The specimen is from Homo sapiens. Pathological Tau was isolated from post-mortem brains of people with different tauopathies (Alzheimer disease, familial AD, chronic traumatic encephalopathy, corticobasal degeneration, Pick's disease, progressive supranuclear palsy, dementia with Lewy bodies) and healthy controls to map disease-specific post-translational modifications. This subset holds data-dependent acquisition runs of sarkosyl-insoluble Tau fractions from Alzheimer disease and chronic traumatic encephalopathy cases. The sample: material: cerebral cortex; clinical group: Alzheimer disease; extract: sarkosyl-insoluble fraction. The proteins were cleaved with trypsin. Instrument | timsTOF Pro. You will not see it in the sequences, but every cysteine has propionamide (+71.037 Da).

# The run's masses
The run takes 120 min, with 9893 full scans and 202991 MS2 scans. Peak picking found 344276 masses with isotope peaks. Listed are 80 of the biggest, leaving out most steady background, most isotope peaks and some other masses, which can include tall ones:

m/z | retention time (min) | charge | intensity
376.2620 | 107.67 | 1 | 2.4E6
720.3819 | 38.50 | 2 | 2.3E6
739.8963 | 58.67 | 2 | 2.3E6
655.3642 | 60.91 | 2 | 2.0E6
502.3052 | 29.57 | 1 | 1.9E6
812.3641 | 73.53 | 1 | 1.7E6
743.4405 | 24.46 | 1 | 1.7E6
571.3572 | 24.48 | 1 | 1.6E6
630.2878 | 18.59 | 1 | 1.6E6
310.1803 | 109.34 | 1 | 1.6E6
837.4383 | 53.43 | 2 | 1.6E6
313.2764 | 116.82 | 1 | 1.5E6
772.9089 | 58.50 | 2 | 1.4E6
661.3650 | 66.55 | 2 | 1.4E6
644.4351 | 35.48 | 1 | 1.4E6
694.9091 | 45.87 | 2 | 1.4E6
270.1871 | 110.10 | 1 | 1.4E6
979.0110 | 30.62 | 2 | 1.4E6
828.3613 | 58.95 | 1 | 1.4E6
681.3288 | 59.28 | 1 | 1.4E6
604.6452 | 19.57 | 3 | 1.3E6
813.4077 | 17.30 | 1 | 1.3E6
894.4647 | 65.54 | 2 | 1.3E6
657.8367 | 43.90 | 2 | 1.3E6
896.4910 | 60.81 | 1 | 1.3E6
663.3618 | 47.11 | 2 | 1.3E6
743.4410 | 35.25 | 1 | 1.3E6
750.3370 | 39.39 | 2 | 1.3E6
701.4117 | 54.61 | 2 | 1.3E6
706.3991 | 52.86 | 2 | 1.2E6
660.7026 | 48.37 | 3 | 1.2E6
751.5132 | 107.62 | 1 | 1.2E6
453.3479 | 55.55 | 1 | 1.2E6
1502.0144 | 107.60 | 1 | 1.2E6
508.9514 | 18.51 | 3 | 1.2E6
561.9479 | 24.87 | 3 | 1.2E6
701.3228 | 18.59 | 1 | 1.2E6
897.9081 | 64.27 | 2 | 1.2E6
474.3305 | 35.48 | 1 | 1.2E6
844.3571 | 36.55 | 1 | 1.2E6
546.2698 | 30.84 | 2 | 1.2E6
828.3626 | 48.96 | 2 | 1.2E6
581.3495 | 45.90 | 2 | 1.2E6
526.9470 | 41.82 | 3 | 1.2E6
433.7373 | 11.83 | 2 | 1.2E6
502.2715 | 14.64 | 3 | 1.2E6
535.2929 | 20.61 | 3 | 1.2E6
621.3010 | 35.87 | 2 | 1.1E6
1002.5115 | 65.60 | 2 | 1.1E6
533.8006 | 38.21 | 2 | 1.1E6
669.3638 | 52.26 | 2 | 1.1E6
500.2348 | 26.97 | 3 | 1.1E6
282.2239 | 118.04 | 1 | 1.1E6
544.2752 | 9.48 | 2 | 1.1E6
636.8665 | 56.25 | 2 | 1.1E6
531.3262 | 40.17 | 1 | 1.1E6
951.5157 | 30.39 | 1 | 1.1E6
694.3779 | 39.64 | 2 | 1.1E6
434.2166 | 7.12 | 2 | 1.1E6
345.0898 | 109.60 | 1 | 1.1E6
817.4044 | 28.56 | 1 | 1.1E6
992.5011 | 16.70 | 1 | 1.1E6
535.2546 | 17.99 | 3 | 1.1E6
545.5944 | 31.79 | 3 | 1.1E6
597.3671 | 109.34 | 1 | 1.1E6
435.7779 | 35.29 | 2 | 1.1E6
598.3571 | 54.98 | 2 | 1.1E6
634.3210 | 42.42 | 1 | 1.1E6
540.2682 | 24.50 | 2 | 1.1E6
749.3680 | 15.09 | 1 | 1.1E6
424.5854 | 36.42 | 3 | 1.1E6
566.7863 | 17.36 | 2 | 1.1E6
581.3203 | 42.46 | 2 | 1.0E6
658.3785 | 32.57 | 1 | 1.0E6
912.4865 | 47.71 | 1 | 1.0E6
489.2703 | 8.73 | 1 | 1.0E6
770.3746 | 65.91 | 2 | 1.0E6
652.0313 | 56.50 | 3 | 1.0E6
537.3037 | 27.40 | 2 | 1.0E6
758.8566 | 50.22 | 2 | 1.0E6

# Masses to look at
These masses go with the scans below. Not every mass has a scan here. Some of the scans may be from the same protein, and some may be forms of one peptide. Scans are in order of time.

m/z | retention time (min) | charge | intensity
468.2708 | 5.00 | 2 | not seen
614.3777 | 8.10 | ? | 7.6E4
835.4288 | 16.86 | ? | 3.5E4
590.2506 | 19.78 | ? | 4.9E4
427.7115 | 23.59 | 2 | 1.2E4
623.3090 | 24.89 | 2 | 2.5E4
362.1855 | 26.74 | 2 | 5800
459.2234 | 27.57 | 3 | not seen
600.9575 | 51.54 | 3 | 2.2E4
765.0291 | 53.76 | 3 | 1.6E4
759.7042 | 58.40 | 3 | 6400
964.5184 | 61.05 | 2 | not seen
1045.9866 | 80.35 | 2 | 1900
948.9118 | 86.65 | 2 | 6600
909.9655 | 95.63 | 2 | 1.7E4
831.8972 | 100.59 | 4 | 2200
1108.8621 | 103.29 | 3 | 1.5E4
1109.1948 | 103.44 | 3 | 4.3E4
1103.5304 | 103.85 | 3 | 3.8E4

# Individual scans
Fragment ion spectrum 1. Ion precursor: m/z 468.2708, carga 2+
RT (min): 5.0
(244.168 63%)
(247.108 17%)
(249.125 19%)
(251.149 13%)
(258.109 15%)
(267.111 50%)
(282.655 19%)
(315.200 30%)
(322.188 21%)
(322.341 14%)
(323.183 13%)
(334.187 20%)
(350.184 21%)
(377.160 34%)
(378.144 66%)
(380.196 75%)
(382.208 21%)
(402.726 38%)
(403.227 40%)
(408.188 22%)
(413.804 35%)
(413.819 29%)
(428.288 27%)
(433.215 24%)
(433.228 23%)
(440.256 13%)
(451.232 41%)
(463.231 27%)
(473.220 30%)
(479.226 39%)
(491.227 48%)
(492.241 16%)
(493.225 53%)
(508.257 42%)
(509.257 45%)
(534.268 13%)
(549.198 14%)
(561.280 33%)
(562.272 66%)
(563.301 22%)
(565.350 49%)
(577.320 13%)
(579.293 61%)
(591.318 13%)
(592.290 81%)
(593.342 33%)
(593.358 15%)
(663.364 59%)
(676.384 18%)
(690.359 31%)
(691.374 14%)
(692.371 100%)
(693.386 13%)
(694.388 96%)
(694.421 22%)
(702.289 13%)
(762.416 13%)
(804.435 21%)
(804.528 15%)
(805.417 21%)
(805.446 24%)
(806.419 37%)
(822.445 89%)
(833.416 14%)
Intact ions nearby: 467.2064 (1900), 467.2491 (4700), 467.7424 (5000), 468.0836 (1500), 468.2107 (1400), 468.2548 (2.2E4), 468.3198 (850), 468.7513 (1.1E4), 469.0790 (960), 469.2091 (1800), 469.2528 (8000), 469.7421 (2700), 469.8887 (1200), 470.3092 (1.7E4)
Peptide: LQEHLAPK, probability 99%
Peak annotations: 244.17 y(2); 315.20 y(3); 322.19 int HLA; 380.20 int EHL; 402.73 y(7)-H2O²⁺; 428.29 y(4); 451.23 int EHLA; 491.23 b(4)-NH3; 508.26 b(4); 565.35 y(5); 676.38 y(6)-H2O; 692.37 b(6); 694.39 y(6); 804.44 y(7)-H2O; 805.42 y(7)-NH3; 822.45 y(7)

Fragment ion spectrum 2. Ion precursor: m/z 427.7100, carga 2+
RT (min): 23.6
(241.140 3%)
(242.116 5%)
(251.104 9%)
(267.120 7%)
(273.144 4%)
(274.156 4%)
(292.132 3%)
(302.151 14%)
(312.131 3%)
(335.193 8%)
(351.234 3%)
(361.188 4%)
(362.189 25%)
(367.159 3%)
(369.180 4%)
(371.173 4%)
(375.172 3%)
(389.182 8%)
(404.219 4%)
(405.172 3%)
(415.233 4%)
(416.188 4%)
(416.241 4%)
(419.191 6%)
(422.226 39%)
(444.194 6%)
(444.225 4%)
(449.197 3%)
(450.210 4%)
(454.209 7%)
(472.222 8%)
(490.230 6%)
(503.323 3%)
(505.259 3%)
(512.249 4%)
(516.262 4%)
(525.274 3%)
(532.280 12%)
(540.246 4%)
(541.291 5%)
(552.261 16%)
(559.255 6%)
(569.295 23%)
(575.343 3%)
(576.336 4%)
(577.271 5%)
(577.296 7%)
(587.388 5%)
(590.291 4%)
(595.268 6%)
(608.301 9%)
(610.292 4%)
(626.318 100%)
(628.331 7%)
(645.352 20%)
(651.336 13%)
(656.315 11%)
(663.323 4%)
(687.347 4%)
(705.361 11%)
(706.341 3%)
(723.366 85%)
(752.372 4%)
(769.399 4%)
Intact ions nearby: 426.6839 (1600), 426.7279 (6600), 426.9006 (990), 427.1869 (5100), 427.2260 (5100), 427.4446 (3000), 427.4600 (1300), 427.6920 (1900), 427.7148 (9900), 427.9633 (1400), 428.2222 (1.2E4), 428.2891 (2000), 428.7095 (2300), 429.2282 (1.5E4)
Peptide: MPGFSTSK, probability 99%
Peak annotations: 292.13 int GFS; 302.15 int PGF; 335.19 y(3); 362.19 y(7)²⁺; 389.18 int PGFS; 404.22 y(4)-H2O; 422.23 y(4); 490.23 int PGFST; 569.30 y(5); 608.30 y(6)-H2O; 626.32 y(6); 705.36 y(7)-H2O; 706.34 y(7)-NH3; 723.37 y(7)

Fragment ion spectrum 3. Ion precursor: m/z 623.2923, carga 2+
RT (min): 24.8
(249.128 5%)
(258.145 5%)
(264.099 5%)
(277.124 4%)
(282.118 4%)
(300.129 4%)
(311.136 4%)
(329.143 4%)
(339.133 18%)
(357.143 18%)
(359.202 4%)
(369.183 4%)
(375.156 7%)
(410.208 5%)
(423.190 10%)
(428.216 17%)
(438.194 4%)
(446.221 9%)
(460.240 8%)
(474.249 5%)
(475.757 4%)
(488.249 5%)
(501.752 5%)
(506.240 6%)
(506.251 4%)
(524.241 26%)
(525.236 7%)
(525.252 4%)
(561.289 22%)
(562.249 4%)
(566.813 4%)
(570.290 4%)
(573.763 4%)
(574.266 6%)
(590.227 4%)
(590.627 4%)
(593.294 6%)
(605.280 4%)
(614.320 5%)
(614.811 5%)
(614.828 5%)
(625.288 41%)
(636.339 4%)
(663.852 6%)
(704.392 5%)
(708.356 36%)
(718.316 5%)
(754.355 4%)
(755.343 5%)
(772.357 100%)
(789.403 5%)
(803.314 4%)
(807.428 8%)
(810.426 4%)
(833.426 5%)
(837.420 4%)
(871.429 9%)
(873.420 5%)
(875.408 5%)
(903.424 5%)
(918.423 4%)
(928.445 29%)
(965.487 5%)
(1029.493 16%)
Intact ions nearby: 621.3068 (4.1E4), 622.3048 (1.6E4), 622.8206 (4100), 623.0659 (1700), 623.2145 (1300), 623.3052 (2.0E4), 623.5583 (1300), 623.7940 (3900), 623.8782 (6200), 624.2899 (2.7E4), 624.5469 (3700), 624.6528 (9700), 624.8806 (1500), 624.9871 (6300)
Peptide: ESTGVFTTM[+15.9949]EK, probability 99%
Peak annotations: 258.15 y(2)-H2O; 357.14 b(4)-H2O; 375.16 b(4); 423.19 y(3); 460.24 y(4)-CH4SO; 506.24 y(9)-H2O²⁺; 524.24 y(4); 561.29 y(5)-CH4SO; 625.29 y(5); 708.36 y(6)-CH4SO; 754.36 y(6)-H2O; 772.36 y(6); 807.43 y(7)-CH4SO; 871.43 y(7); 928.45 y(8); 1029.49 y(9)

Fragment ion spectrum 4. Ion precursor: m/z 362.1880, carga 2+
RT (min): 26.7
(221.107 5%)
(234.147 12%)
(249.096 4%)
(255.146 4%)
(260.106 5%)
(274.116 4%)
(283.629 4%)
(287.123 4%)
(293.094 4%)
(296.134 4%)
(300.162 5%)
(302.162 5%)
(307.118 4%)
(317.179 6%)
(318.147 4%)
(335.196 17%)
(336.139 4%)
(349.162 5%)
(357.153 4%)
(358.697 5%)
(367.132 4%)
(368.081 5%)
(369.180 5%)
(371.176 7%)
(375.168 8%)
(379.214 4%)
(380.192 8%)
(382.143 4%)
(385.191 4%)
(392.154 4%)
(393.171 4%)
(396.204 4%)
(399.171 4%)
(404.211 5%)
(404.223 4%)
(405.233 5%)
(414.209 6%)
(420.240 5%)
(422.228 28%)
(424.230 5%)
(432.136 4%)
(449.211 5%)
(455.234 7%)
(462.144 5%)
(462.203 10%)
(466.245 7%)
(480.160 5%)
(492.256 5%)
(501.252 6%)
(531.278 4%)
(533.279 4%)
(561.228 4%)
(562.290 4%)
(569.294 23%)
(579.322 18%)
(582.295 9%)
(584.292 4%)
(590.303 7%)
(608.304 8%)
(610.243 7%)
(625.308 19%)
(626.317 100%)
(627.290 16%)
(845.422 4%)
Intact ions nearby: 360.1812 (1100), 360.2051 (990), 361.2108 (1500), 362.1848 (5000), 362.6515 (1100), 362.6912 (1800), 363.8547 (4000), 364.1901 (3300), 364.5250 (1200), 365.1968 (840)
Against scan 2, this peptide measures about 131.04 Da lighter. Recurring here: that scan's y(3), y(4), y(5) and y(6).
Peptide: PGFSTSK, probability 99%
Peak annotations: 234.15 y(2); 335.20 y(3); 371.18 b(4)-H2O; 422.23 y(4); 569.29 y(5); 608.30 y(6)-H2O; 626.32 y(6)

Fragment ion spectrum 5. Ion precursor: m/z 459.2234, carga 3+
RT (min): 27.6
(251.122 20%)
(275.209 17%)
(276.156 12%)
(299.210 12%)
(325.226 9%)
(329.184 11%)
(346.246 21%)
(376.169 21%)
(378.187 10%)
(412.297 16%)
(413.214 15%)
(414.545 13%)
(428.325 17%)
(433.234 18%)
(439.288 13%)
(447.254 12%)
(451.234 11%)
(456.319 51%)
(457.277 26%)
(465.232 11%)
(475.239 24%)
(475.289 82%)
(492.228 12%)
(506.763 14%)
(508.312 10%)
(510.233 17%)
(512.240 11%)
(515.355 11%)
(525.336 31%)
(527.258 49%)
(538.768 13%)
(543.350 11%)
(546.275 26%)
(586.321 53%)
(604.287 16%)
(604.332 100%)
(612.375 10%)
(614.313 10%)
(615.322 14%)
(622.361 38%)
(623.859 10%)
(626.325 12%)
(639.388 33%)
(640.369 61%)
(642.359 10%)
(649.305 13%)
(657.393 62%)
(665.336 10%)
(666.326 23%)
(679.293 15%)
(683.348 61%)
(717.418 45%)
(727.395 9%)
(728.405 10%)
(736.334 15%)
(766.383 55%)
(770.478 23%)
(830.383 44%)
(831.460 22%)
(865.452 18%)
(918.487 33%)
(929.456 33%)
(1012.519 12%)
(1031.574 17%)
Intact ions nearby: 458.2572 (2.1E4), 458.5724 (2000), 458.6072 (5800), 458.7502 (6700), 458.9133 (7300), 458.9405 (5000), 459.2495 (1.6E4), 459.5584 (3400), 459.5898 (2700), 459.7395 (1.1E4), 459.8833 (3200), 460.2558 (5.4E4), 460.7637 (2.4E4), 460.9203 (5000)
Peptide: APMFVM[+15.9949]GVNHEK, probability 99%
Peak annotations: 276.16 y(2); 376.17 int PMF; 378.19 int MFV; 413.21 y(3); 465.23 y(8)²⁺; 475.24 int PMFV; 506.76 y(9)-CH4SO²⁺; 510.23 y(4)-NH3; 527.26 y(4); 538.77 y(9)²⁺; 546.28 b(5); 604.29 y(10)²⁺; 626.33 y(5); 665.34 y(6)-H2O; 666.33 y(6)-NH3; 679.29 int PMFVM[+15.9949]G; 683.35 y(6); 766.38 y(7)-CH4SO; 830.38 y(7); 865.45 y(8)-CH4SO; 929.46 y(8); 1012.52 y(9)-CH4SO

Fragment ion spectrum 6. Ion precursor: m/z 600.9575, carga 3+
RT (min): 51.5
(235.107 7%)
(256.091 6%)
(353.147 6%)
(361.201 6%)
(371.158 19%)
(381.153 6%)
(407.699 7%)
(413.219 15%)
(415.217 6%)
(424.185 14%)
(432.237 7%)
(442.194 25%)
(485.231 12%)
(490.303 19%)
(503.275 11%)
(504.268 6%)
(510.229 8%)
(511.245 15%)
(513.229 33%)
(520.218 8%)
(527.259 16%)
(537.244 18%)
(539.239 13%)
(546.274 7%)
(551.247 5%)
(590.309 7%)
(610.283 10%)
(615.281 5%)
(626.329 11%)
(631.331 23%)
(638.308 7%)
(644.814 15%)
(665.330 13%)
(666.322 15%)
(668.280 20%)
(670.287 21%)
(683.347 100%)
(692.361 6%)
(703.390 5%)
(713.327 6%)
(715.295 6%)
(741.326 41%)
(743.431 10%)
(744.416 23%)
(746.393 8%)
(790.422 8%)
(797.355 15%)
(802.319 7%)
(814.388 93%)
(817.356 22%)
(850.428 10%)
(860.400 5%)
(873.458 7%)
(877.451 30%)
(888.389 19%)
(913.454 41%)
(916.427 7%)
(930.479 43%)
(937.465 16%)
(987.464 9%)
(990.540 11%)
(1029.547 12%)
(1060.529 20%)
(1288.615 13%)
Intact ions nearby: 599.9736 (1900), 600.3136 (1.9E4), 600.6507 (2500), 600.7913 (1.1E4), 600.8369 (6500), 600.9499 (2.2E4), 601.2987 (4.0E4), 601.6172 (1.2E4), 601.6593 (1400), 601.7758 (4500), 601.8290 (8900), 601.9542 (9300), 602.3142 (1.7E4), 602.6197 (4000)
Compared with scan 5, the neutral mass is about 425.20 Da heavier. The peaks in common include that scan's y(3), y(4), y(5) and y(6).
Peptide: APSADAPMFVMGVNHEK, probability 95%
Peak annotations: 371.16 int PSAD; 381.15 int NHE; 407.70 y(7)²⁺; 413.22 y(3); 424.19 b(5)-H2O; 442.19 b(5); 510.23 y(4)-NH3; 513.23 b(6); 527.26 y(4); 610.28 b(7); 626.33 y(5); 644.81 y(11)²⁺; 665.33 y(6)-H2O; 666.32 y(6)-NH3; 683.35 y(6); 713.33 a(8); 741.33 b(8); 797.36 y(7)-NH3; 814.39 y(7); 860.40 a(9); 888.39 b(9); 913.45 y(8); 987.46 b(10); 1060.53 y(9); 1288.62 y(11)

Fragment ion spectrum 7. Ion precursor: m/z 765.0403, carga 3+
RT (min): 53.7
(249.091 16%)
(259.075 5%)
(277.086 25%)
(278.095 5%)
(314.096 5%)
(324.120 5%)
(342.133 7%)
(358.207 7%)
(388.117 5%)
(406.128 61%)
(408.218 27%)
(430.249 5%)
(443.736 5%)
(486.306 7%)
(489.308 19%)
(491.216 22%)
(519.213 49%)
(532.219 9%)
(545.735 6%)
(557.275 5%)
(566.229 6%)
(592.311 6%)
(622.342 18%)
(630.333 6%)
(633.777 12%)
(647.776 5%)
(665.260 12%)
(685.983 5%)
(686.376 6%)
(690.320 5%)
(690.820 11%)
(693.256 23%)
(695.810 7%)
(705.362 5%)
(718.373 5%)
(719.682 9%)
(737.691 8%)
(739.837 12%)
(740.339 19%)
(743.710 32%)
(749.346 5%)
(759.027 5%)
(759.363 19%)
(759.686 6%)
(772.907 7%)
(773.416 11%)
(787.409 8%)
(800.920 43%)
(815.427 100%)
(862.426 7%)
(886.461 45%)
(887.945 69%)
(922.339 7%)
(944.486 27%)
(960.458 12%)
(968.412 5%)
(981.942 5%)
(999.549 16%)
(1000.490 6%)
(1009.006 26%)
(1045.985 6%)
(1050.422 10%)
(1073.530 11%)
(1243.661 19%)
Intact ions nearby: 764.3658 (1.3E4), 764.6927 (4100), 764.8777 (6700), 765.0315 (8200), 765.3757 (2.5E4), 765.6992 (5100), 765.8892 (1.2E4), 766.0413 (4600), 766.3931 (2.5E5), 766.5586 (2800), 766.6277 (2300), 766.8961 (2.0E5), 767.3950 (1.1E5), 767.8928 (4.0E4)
Peptide: M[+15.9949]EEICGGDKPFLAPNDLQTK, probability 99%
Peak annotations: 249.09 a(2); 259.08 b(2)-H2O; 277.09 b(2); 342.13 b(3)-CH4SO; 358.21 y(3)-H2O; 388.12 b(3)-H2O; 406.13 b(3); 408.22 y(7)²⁺; 443.74 y(8)²⁺; 486.31 int KPFL; 489.31 y(4); 491.22 a(4); 519.21 b(4); 622.34 y(11)²⁺; 647.78 b(11)²⁺; 665.26 a(5); 693.26 b(5); 695.81 b(12)-NH3²⁺; 718.37 y(6); 739.84 b(13)²⁺; 740.34 b(13)²⁺+i; 759.03 parent-H2O³⁺; 759.36 parent-NH3³⁺; 800.92 y(15)²⁺; 815.43 y(7); 886.46 y(8); 887.95 y(16)²⁺; 922.34 b(8); 944.49 y(17)²⁺; 999.55 y(9); 1000.49 y(18)-NH3²⁺; 1009.01 y(18)²⁺; 1050.42 b(9); 1073.53 y(19)²⁺; 1243.66 y(11)

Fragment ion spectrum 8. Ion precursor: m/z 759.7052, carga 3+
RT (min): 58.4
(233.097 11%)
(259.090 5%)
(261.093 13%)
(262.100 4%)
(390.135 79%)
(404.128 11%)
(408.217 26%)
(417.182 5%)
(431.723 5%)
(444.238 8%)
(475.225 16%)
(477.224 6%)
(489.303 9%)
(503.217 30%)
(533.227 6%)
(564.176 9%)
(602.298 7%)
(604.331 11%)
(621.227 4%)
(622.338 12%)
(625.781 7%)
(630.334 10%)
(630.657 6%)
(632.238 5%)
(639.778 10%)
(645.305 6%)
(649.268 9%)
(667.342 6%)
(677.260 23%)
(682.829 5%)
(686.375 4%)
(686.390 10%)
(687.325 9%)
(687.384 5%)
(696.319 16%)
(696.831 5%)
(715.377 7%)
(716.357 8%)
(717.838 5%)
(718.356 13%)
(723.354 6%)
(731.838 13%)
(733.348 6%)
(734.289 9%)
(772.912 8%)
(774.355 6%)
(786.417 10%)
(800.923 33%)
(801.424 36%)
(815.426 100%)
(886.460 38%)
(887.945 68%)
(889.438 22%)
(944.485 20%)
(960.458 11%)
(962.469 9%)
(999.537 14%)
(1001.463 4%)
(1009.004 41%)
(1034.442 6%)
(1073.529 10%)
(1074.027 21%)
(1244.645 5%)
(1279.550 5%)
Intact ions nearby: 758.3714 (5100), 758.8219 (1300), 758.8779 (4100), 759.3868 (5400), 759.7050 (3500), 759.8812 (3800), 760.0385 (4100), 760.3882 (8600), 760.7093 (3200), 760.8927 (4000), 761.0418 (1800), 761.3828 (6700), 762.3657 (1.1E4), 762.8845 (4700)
Compared with scan 7, the neutral mass is about 16.01 Da lighter. Shared peaks include scan 7's y(8), y(9), y(11)²⁺, y(15)²⁺, y(16)²⁺, y(17)²⁺, y(18)²⁺ and y(19)²⁺. Shifted by that mass, divided by the ion's charge: scan 7's b(4) to 503.22, b(5) to 677.26, b(11)²⁺ to 639.78, b(13)²⁺ to 731.84.
Peptide: MEEICGGDKPFLAPNDLQTK, probability 99%
Peak annotations: 233.10 a(2); 259.09 int EE; 261.09 b(2); 390.14 b(3); 408.22 y(7)²⁺; 417.18 int EIC; 475.23 a(4); 489.30 y(4); 503.22 b(4); 604.33 y(5); 622.34 y(11)²⁺; 639.78 b(11)²⁺; 649.27 a(5); 677.26 b(5); 686.39 y(12)²⁺; 687.33 b(12)-H2O²⁺; 696.32 b(12)²⁺; 731.84 b(13)²⁺; 734.29 b(6); 800.92 y(15)²⁺; 801.42 y(15)²⁺+i; 815.43 y(7); 886.46 y(8); 887.95 y(16)²⁺; 944.49 y(17)²⁺; 999.54 y(9); 1009.00 y(18)²⁺; 1034.44 b(9); 1073.53 y(19)²⁺; 1074.03 y(19)²⁺+i

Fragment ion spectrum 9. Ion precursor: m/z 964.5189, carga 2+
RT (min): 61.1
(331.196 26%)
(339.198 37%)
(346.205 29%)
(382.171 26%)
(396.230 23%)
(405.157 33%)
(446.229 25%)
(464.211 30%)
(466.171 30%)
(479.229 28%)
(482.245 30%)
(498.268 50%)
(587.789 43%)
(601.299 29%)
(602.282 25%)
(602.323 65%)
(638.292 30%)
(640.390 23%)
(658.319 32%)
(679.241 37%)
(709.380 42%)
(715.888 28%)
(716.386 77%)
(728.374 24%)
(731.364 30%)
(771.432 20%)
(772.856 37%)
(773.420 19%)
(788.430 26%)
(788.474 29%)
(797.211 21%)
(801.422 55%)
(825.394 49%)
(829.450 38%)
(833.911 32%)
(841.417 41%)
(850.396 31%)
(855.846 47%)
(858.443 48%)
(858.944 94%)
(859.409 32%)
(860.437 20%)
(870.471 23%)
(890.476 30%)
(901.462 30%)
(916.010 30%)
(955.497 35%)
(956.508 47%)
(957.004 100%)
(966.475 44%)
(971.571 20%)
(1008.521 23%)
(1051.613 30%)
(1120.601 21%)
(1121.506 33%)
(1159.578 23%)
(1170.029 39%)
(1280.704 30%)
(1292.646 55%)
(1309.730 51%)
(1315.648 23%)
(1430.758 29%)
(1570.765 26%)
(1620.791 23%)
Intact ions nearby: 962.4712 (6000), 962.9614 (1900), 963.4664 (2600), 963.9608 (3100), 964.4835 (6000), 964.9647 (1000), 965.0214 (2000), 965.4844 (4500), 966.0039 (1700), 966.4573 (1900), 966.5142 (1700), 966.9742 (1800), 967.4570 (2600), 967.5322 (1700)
Peptide: VINGNPITIFQERDPSK, probability 80%
Peak annotations: 331.20 y(3); 446.23 y(4); 498.27 b(5); 602.32 y(5); 715.89 y(12)²⁺; 731.36 y(6); 801.42 y(14)²⁺; 841.42 y(7)-H2O; 858.44 y(15)²⁺; 858.94 y(15)²⁺+i; 955.50 parent-H2O²⁺; 1051.61 b(10)-H2O; 1430.76 y(12)

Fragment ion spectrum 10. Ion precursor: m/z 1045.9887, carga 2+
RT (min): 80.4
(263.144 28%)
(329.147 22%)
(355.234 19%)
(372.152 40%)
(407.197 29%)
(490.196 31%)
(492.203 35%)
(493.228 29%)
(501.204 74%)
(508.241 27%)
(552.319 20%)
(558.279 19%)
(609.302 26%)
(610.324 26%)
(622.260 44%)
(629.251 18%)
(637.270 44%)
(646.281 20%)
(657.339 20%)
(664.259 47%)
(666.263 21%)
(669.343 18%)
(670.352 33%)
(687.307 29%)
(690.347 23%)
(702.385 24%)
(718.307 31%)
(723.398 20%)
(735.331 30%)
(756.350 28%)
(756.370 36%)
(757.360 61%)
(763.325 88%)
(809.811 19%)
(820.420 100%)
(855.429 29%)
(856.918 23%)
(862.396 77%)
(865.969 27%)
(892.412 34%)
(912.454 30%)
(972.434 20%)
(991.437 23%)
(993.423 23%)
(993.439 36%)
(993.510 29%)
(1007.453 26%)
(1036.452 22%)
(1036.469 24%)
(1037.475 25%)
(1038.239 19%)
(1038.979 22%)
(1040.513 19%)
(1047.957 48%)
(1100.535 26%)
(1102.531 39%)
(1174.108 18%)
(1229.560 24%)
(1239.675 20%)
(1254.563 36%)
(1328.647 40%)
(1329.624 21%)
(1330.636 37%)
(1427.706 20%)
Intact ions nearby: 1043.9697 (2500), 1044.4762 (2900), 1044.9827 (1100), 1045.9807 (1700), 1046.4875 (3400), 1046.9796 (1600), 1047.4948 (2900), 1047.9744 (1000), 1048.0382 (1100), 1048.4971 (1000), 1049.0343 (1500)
Peptide: GDAGAEYVVESTGVFTTMEK, probability 99%
Peak annotations: 329.15 int AGAE; 372.15 b(5); 407.20 y(3); 501.20 b(6); 508.24 y(4); 609.30 y(5); 664.26 b(7); 735.33 a(8); 756.35 y(6); 763.33 b(8); 855.43 y(7); 862.40 b(9); 912.45 y(8); 991.44 b(10); 1037.48 parent-NH3²⁺; 1100.54 y(10); 1229.56 y(11); 1328.65 y(12); 1427.71 y(13)

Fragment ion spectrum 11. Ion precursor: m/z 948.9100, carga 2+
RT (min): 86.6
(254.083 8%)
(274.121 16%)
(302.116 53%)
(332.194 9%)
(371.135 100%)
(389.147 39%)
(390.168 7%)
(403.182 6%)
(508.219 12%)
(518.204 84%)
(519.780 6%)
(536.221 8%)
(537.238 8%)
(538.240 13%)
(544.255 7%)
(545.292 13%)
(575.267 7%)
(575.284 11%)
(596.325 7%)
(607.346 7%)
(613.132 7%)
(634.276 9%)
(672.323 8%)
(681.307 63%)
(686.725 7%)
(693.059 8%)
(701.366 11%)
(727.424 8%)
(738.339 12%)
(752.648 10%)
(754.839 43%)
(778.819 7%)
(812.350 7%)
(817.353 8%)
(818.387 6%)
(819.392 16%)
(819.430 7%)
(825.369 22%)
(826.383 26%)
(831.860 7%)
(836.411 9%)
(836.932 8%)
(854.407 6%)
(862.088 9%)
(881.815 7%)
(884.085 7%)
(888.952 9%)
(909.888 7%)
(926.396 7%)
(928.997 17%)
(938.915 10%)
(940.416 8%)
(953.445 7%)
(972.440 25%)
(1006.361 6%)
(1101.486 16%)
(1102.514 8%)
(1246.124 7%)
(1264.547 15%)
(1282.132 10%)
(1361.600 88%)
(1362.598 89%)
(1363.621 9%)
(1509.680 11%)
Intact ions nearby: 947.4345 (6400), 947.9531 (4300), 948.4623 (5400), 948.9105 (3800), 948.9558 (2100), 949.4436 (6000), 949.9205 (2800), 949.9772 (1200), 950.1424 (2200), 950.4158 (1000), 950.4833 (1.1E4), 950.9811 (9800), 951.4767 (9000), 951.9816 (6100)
Peptide: DWSFPYEFSYGADGGAK, probability 99%
Peak annotations: 274.12 a(2); 302.12 b(2); 332.19 y(4); 371.14 b(3)-H2O; 389.15 b(3); 390.17 int PYE; 508.22 a(4); 518.20 b(4)-H2O; 536.22 b(4); 537.24 int FPYE; 575.28 y(7); 681.31 y(13)²⁺; 738.34 y(8); 754.84 y(14)²⁺; 825.37 y(9); 972.44 y(10); 1101.49 y(11); 1264.55 y(12); 1361.60 y(13); 1362.60 y(13)+i

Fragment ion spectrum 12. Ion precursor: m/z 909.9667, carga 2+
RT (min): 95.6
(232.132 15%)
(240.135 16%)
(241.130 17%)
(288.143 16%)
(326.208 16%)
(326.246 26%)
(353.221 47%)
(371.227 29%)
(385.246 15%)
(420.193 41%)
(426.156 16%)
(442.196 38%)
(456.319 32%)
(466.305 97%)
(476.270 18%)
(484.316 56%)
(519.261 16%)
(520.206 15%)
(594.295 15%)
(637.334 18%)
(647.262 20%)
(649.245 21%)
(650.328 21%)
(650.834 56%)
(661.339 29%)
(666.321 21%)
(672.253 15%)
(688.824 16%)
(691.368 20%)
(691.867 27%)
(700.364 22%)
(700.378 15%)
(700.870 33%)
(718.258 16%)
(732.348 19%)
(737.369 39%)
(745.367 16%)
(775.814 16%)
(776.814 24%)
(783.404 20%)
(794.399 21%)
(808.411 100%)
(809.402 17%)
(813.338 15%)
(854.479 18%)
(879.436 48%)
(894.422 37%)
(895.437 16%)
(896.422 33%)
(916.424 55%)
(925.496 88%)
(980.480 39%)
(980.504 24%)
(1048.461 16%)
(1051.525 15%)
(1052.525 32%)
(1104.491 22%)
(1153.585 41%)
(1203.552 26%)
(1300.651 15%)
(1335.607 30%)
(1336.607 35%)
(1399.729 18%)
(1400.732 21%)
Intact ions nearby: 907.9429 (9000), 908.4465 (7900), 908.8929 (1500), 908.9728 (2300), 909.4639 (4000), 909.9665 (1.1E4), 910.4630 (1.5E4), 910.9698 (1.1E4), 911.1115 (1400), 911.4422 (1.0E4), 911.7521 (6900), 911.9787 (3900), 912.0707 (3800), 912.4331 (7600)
Peptide: VIISAPSADAPMFVMGVN, probability 90%
Peak annotations: 232.13 y(2); 326.25 b(3); 385.25 int IISA; 420.19 y(4); 442.20 int PSADA; 456.32 a(5); 466.31 b(5)-H2O; 484.32 b(5); 519.26 y(5); 666.32 y(6); 894.42 y(8); 925.50 b(10); 1153.59 b(12); 1300.65 b(13); 1335.61 y(13); 1336.61 y(13)+i; 1399.73 b(14); 1400.73 b(14)+i

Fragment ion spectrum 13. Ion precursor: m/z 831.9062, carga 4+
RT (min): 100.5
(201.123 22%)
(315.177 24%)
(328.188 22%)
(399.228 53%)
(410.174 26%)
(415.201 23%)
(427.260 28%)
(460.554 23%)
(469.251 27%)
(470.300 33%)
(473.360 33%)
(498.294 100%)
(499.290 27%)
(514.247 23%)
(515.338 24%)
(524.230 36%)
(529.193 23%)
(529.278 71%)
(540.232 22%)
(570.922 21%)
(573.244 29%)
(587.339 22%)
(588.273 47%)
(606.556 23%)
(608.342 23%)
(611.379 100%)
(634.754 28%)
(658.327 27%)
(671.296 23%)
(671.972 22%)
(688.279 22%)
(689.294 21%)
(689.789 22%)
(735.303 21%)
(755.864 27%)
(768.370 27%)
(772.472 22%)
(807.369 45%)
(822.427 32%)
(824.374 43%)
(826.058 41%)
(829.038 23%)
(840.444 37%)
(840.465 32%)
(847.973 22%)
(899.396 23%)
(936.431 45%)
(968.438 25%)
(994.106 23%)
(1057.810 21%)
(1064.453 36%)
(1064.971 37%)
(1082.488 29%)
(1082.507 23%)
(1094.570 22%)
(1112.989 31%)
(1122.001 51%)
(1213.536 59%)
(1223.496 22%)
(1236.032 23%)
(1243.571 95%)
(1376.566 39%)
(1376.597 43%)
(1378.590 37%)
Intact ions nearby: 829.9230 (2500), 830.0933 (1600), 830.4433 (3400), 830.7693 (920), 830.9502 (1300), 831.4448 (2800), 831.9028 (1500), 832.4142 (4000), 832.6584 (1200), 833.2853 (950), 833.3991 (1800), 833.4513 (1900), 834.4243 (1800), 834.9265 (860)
Peptide: VDIVAINDPFIDLNYM[+15.9949]VYMFQYDSTHGK, probability 90%
Peak annotations: 328.19 b(3); 399.23 int DIVA; 410.17 int YM[+15.9949]V; 427.26 b(4); 470.30 a(5); 498.29 b(5); 529.28 y(5); 573.24 int YM[+15.9949]VY; 611.38 b(6); 807.37 y(7); 822.43 b(8)-H2O; 829.04 y(20)³⁺; 840.44 b(8); 1064.45 y(17)²⁺; 1082.49 y(9); 1213.54 y(10); 1376.60 y(11)

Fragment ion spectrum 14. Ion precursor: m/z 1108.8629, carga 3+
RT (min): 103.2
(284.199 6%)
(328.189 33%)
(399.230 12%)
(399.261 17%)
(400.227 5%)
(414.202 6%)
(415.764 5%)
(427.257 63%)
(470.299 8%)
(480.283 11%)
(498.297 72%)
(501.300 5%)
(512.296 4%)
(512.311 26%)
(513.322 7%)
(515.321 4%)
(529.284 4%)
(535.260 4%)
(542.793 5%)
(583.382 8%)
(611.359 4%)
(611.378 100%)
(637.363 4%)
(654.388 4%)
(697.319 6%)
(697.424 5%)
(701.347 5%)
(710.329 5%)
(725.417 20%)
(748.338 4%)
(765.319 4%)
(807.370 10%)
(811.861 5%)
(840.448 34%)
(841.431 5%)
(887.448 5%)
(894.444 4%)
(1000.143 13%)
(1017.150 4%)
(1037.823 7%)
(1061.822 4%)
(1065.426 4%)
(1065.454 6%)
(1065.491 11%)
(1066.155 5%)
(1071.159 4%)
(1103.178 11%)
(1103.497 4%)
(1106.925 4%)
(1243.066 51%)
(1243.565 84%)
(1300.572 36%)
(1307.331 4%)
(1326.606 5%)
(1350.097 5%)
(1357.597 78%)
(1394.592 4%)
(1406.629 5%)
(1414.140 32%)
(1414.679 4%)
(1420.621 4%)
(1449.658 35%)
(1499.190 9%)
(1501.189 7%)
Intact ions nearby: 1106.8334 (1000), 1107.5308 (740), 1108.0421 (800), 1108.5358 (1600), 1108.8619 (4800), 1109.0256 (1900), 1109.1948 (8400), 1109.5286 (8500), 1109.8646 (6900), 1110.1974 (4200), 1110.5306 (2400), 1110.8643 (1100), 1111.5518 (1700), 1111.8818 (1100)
The same neutral mass as scan 13, in a different charge state, but 3 min later. A modification may sit on another residue here, which would move the fragments between the two sites. The peaks in common include that scan's b(3), b(4), b(5), b(6), b(8) and y(7).
Peptide: VDIVAINDPFIDLNYMVYM[+15.9949]FQYDSTHGK, probability 60%; or VDIVAINDPFIDLNYM[+15.9949]VYMFQYDSTHGK, probability 30%
Same sequence; the site is what is uncertain.
Peak annotations, taking the likeliest candidate: 284.20 int IVA; 328.19 b(3); 399.26 a(4); 414.20 int AIND; 427.26 b(4); 470.30 a(5); 480.28 b(5)-H2O; 498.30 b(5); 583.38 a(6); 611.38 b(6); 697.42 a(7); 725.42 b(7); 807.37 y(7); 811.86 y(13)²⁺; 840.45 b(8); 1065.45 y(9)-NH3; 1103.18 parent-NH3³⁺; 1243.07 y(20)²⁺; 1243.57 y(20)²⁺+i; 1300.57 y(21)²⁺; 1357.60 y(22)²⁺; 1414.14 y(23)²⁺; 1449.66 y(24)²⁺; 1499.19 y(25)²⁺

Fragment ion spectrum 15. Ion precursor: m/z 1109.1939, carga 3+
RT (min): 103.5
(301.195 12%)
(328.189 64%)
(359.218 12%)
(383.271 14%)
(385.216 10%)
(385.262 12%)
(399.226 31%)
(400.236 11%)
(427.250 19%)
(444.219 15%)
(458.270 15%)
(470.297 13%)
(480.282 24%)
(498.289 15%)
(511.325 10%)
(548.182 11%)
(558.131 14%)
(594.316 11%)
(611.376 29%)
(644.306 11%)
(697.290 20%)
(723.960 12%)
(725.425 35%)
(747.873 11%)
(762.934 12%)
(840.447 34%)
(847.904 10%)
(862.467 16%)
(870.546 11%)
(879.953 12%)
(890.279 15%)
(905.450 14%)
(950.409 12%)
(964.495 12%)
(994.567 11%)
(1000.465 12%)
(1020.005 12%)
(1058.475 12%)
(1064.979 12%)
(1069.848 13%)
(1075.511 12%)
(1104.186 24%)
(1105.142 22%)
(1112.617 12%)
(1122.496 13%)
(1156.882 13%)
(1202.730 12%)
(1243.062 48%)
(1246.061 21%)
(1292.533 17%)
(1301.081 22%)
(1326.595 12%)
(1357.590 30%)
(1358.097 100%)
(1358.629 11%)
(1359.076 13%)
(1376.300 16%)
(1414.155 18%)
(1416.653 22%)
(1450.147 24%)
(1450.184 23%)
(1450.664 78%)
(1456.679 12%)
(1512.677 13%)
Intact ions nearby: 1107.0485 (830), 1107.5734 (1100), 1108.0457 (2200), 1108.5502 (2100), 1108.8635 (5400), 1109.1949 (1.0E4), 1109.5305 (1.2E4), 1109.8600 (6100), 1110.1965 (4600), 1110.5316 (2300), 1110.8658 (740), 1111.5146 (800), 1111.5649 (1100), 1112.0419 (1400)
Peptide: VDIVAINDPFIDLNYMVYM[+15.9949]FQYDSTHGK as its M+1 isotope, probability 75%; or VDIVAIN[+0.9840]DPFIDLNYMVYM[+15.9949]FQYDSTHGK, probability 5%
Peak annotations, taking the likeliest candidate: 328.19 b(3); 399.23 int DIVA; 427.25 b(4); 470.30 a(5); 480.28 b(5)-H2O; 498.29 b(5); 611.38 b(6); 644.31 y(6); 725.43 b(7); 840.45 b(8); 950.41 y(15)²⁺; 1243.06 y(20)²⁺; 1357.59 y(22)²⁺; 1358.10 y(22)²⁺+i; 1414.16 y(23)²⁺

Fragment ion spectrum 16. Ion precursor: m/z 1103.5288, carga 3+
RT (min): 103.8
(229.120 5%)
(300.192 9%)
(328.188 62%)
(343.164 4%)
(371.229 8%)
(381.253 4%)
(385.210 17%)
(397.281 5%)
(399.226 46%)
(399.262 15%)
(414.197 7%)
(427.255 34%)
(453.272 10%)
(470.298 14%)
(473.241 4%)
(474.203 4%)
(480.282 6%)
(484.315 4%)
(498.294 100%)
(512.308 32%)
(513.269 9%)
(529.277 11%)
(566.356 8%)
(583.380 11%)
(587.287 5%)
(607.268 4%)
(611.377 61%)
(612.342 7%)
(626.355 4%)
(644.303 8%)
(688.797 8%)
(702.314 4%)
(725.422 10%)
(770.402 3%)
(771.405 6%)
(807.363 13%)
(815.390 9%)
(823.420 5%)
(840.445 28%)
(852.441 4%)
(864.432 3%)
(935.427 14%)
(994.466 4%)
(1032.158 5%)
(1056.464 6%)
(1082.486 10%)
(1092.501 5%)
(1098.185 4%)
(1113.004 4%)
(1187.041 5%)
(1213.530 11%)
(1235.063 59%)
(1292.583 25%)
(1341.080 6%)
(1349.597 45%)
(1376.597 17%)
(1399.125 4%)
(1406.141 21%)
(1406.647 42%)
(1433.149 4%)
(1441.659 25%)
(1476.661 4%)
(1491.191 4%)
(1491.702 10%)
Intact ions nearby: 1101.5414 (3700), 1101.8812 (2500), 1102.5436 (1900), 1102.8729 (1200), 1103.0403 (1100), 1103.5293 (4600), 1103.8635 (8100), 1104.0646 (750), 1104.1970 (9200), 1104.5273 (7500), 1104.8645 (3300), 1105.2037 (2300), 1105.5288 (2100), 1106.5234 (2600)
Relative to scan 13, the neutral mass is about 16.03 Da lighter. Shared peaks include that scan's b(5), b(6), b(8), y(5), y(7), y(9), y(10) and y(11).
Peptide: VDIVAINDPFIDLNYMVYMFQYDSTHGK, probability 99%
Peak annotations: 229.12 int DI; 300.19 a(3); 328.19 b(3); 343.16 int IND; 397.28 int IVAI; 399.23 int DIVA; 399.26 a(4); 414.20 int AIND; 427.26 b(4); 470.30 a(5); 473.24 int DPFI; 480.28 b(5)-H2O; 498.29 b(5); 529.28 y(5); 583.38 a(6); 607.27 y(10)²⁺; 611.38 b(6); 644.30 y(6); 688.80 y(11)²⁺; 725.42 b(7); 807.36 y(7); 823.42 b(8)-NH3; 840.45 b(8); 935.43 y(8); 994.47 y(25)³⁺; 1032.16 y(26)³⁺; 1056.46 y(17)²⁺; 1082.49 y(9); 1113.00 y(18)²⁺; 1213.53 y(10); 1235.06 y(20)²⁺; 1292.58 y(21)²⁺; 1341.08 y(22)-NH3²⁺; 1349.60 y(22)²⁺; 1376.60 y(11); 1406.14 y(23)²⁺; 1406.65 y(23)²⁺+i; 1433.15 y(24)-NH3²⁺; 1441.66 y(24)²⁺; 1491.19 y(25)²⁺; 1491.70 y(25)²⁺+i

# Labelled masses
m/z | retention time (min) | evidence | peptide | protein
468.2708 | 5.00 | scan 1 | LQEHLAPK | IVD
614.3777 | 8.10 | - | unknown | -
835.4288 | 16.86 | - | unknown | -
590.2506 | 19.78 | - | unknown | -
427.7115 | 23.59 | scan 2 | MPGFSTSK | IVD
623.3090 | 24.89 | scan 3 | ESTGVFTTM[+15.9949]EK | GAPDH
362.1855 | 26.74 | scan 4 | PGFSTSK | IVD
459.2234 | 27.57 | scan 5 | APMFVM[+15.9949]GVNHEK | GAPDH
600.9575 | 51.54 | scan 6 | APSADAPMFVMGVNHEK | GAPDH
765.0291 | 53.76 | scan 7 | M[+15.9949]EEICGGDKPFLAPNDLQTK | ATL1
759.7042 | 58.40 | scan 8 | MEEICGGDKPFLAPNDLQTK | ATL1
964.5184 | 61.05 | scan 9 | VINGNPITIFQERDPSK (uncertain) | GAPDH, if the peptide is right
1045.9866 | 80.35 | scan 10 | GDAGAEYVVESTGVFTTMEK | GAPDH
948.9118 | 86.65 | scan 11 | DWSFPYEFSYGADGGAK | ATL1
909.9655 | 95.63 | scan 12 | VIISAPSADAPMFVMGVN | GAPDH
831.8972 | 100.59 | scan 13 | VDIVAINDPFIDLNYM[+15.9949]VYMFQYDSTHGK | GAPDH
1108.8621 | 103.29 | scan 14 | VDIVAINDPFIDLNYMVYM[+15.9949]FQYDSTHGK (site uncertain) | GAPDH
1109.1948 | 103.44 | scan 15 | VDIVAINDPFIDLNYMVYM[+15.9949]FQYDSTHGK as its M+1 isotope (modification uncertain) | GAPDH
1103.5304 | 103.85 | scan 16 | VDIVAINDPFIDLNYMVYMFQYDSTHGK | GAPDH

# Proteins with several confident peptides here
- Scans 1, 2 and 4: 3 peptides of Isovaleryl-CoA dehydrogenase, mitochondrial (IVD, P26440). These scans cover residues 60-67 and 234-241 of its 426 residues.
- Scans 3, 5, 6, 10, 12, 13, 14, 15 and 16: 6 peptides of Glyceraldehyde-3-phosphate dehydrogenase (GAPDH, P04406). These scans cover residues 28-55, 88-107 and 119-139 of its 335 residues. Scan 9 may belong here too.
- Scans 7, 8 and 11: 2 peptides of Atlastin-1 (ATL1, Q8WXF7). These scans cover residues 218-234 and 371-390 of its 558 residues.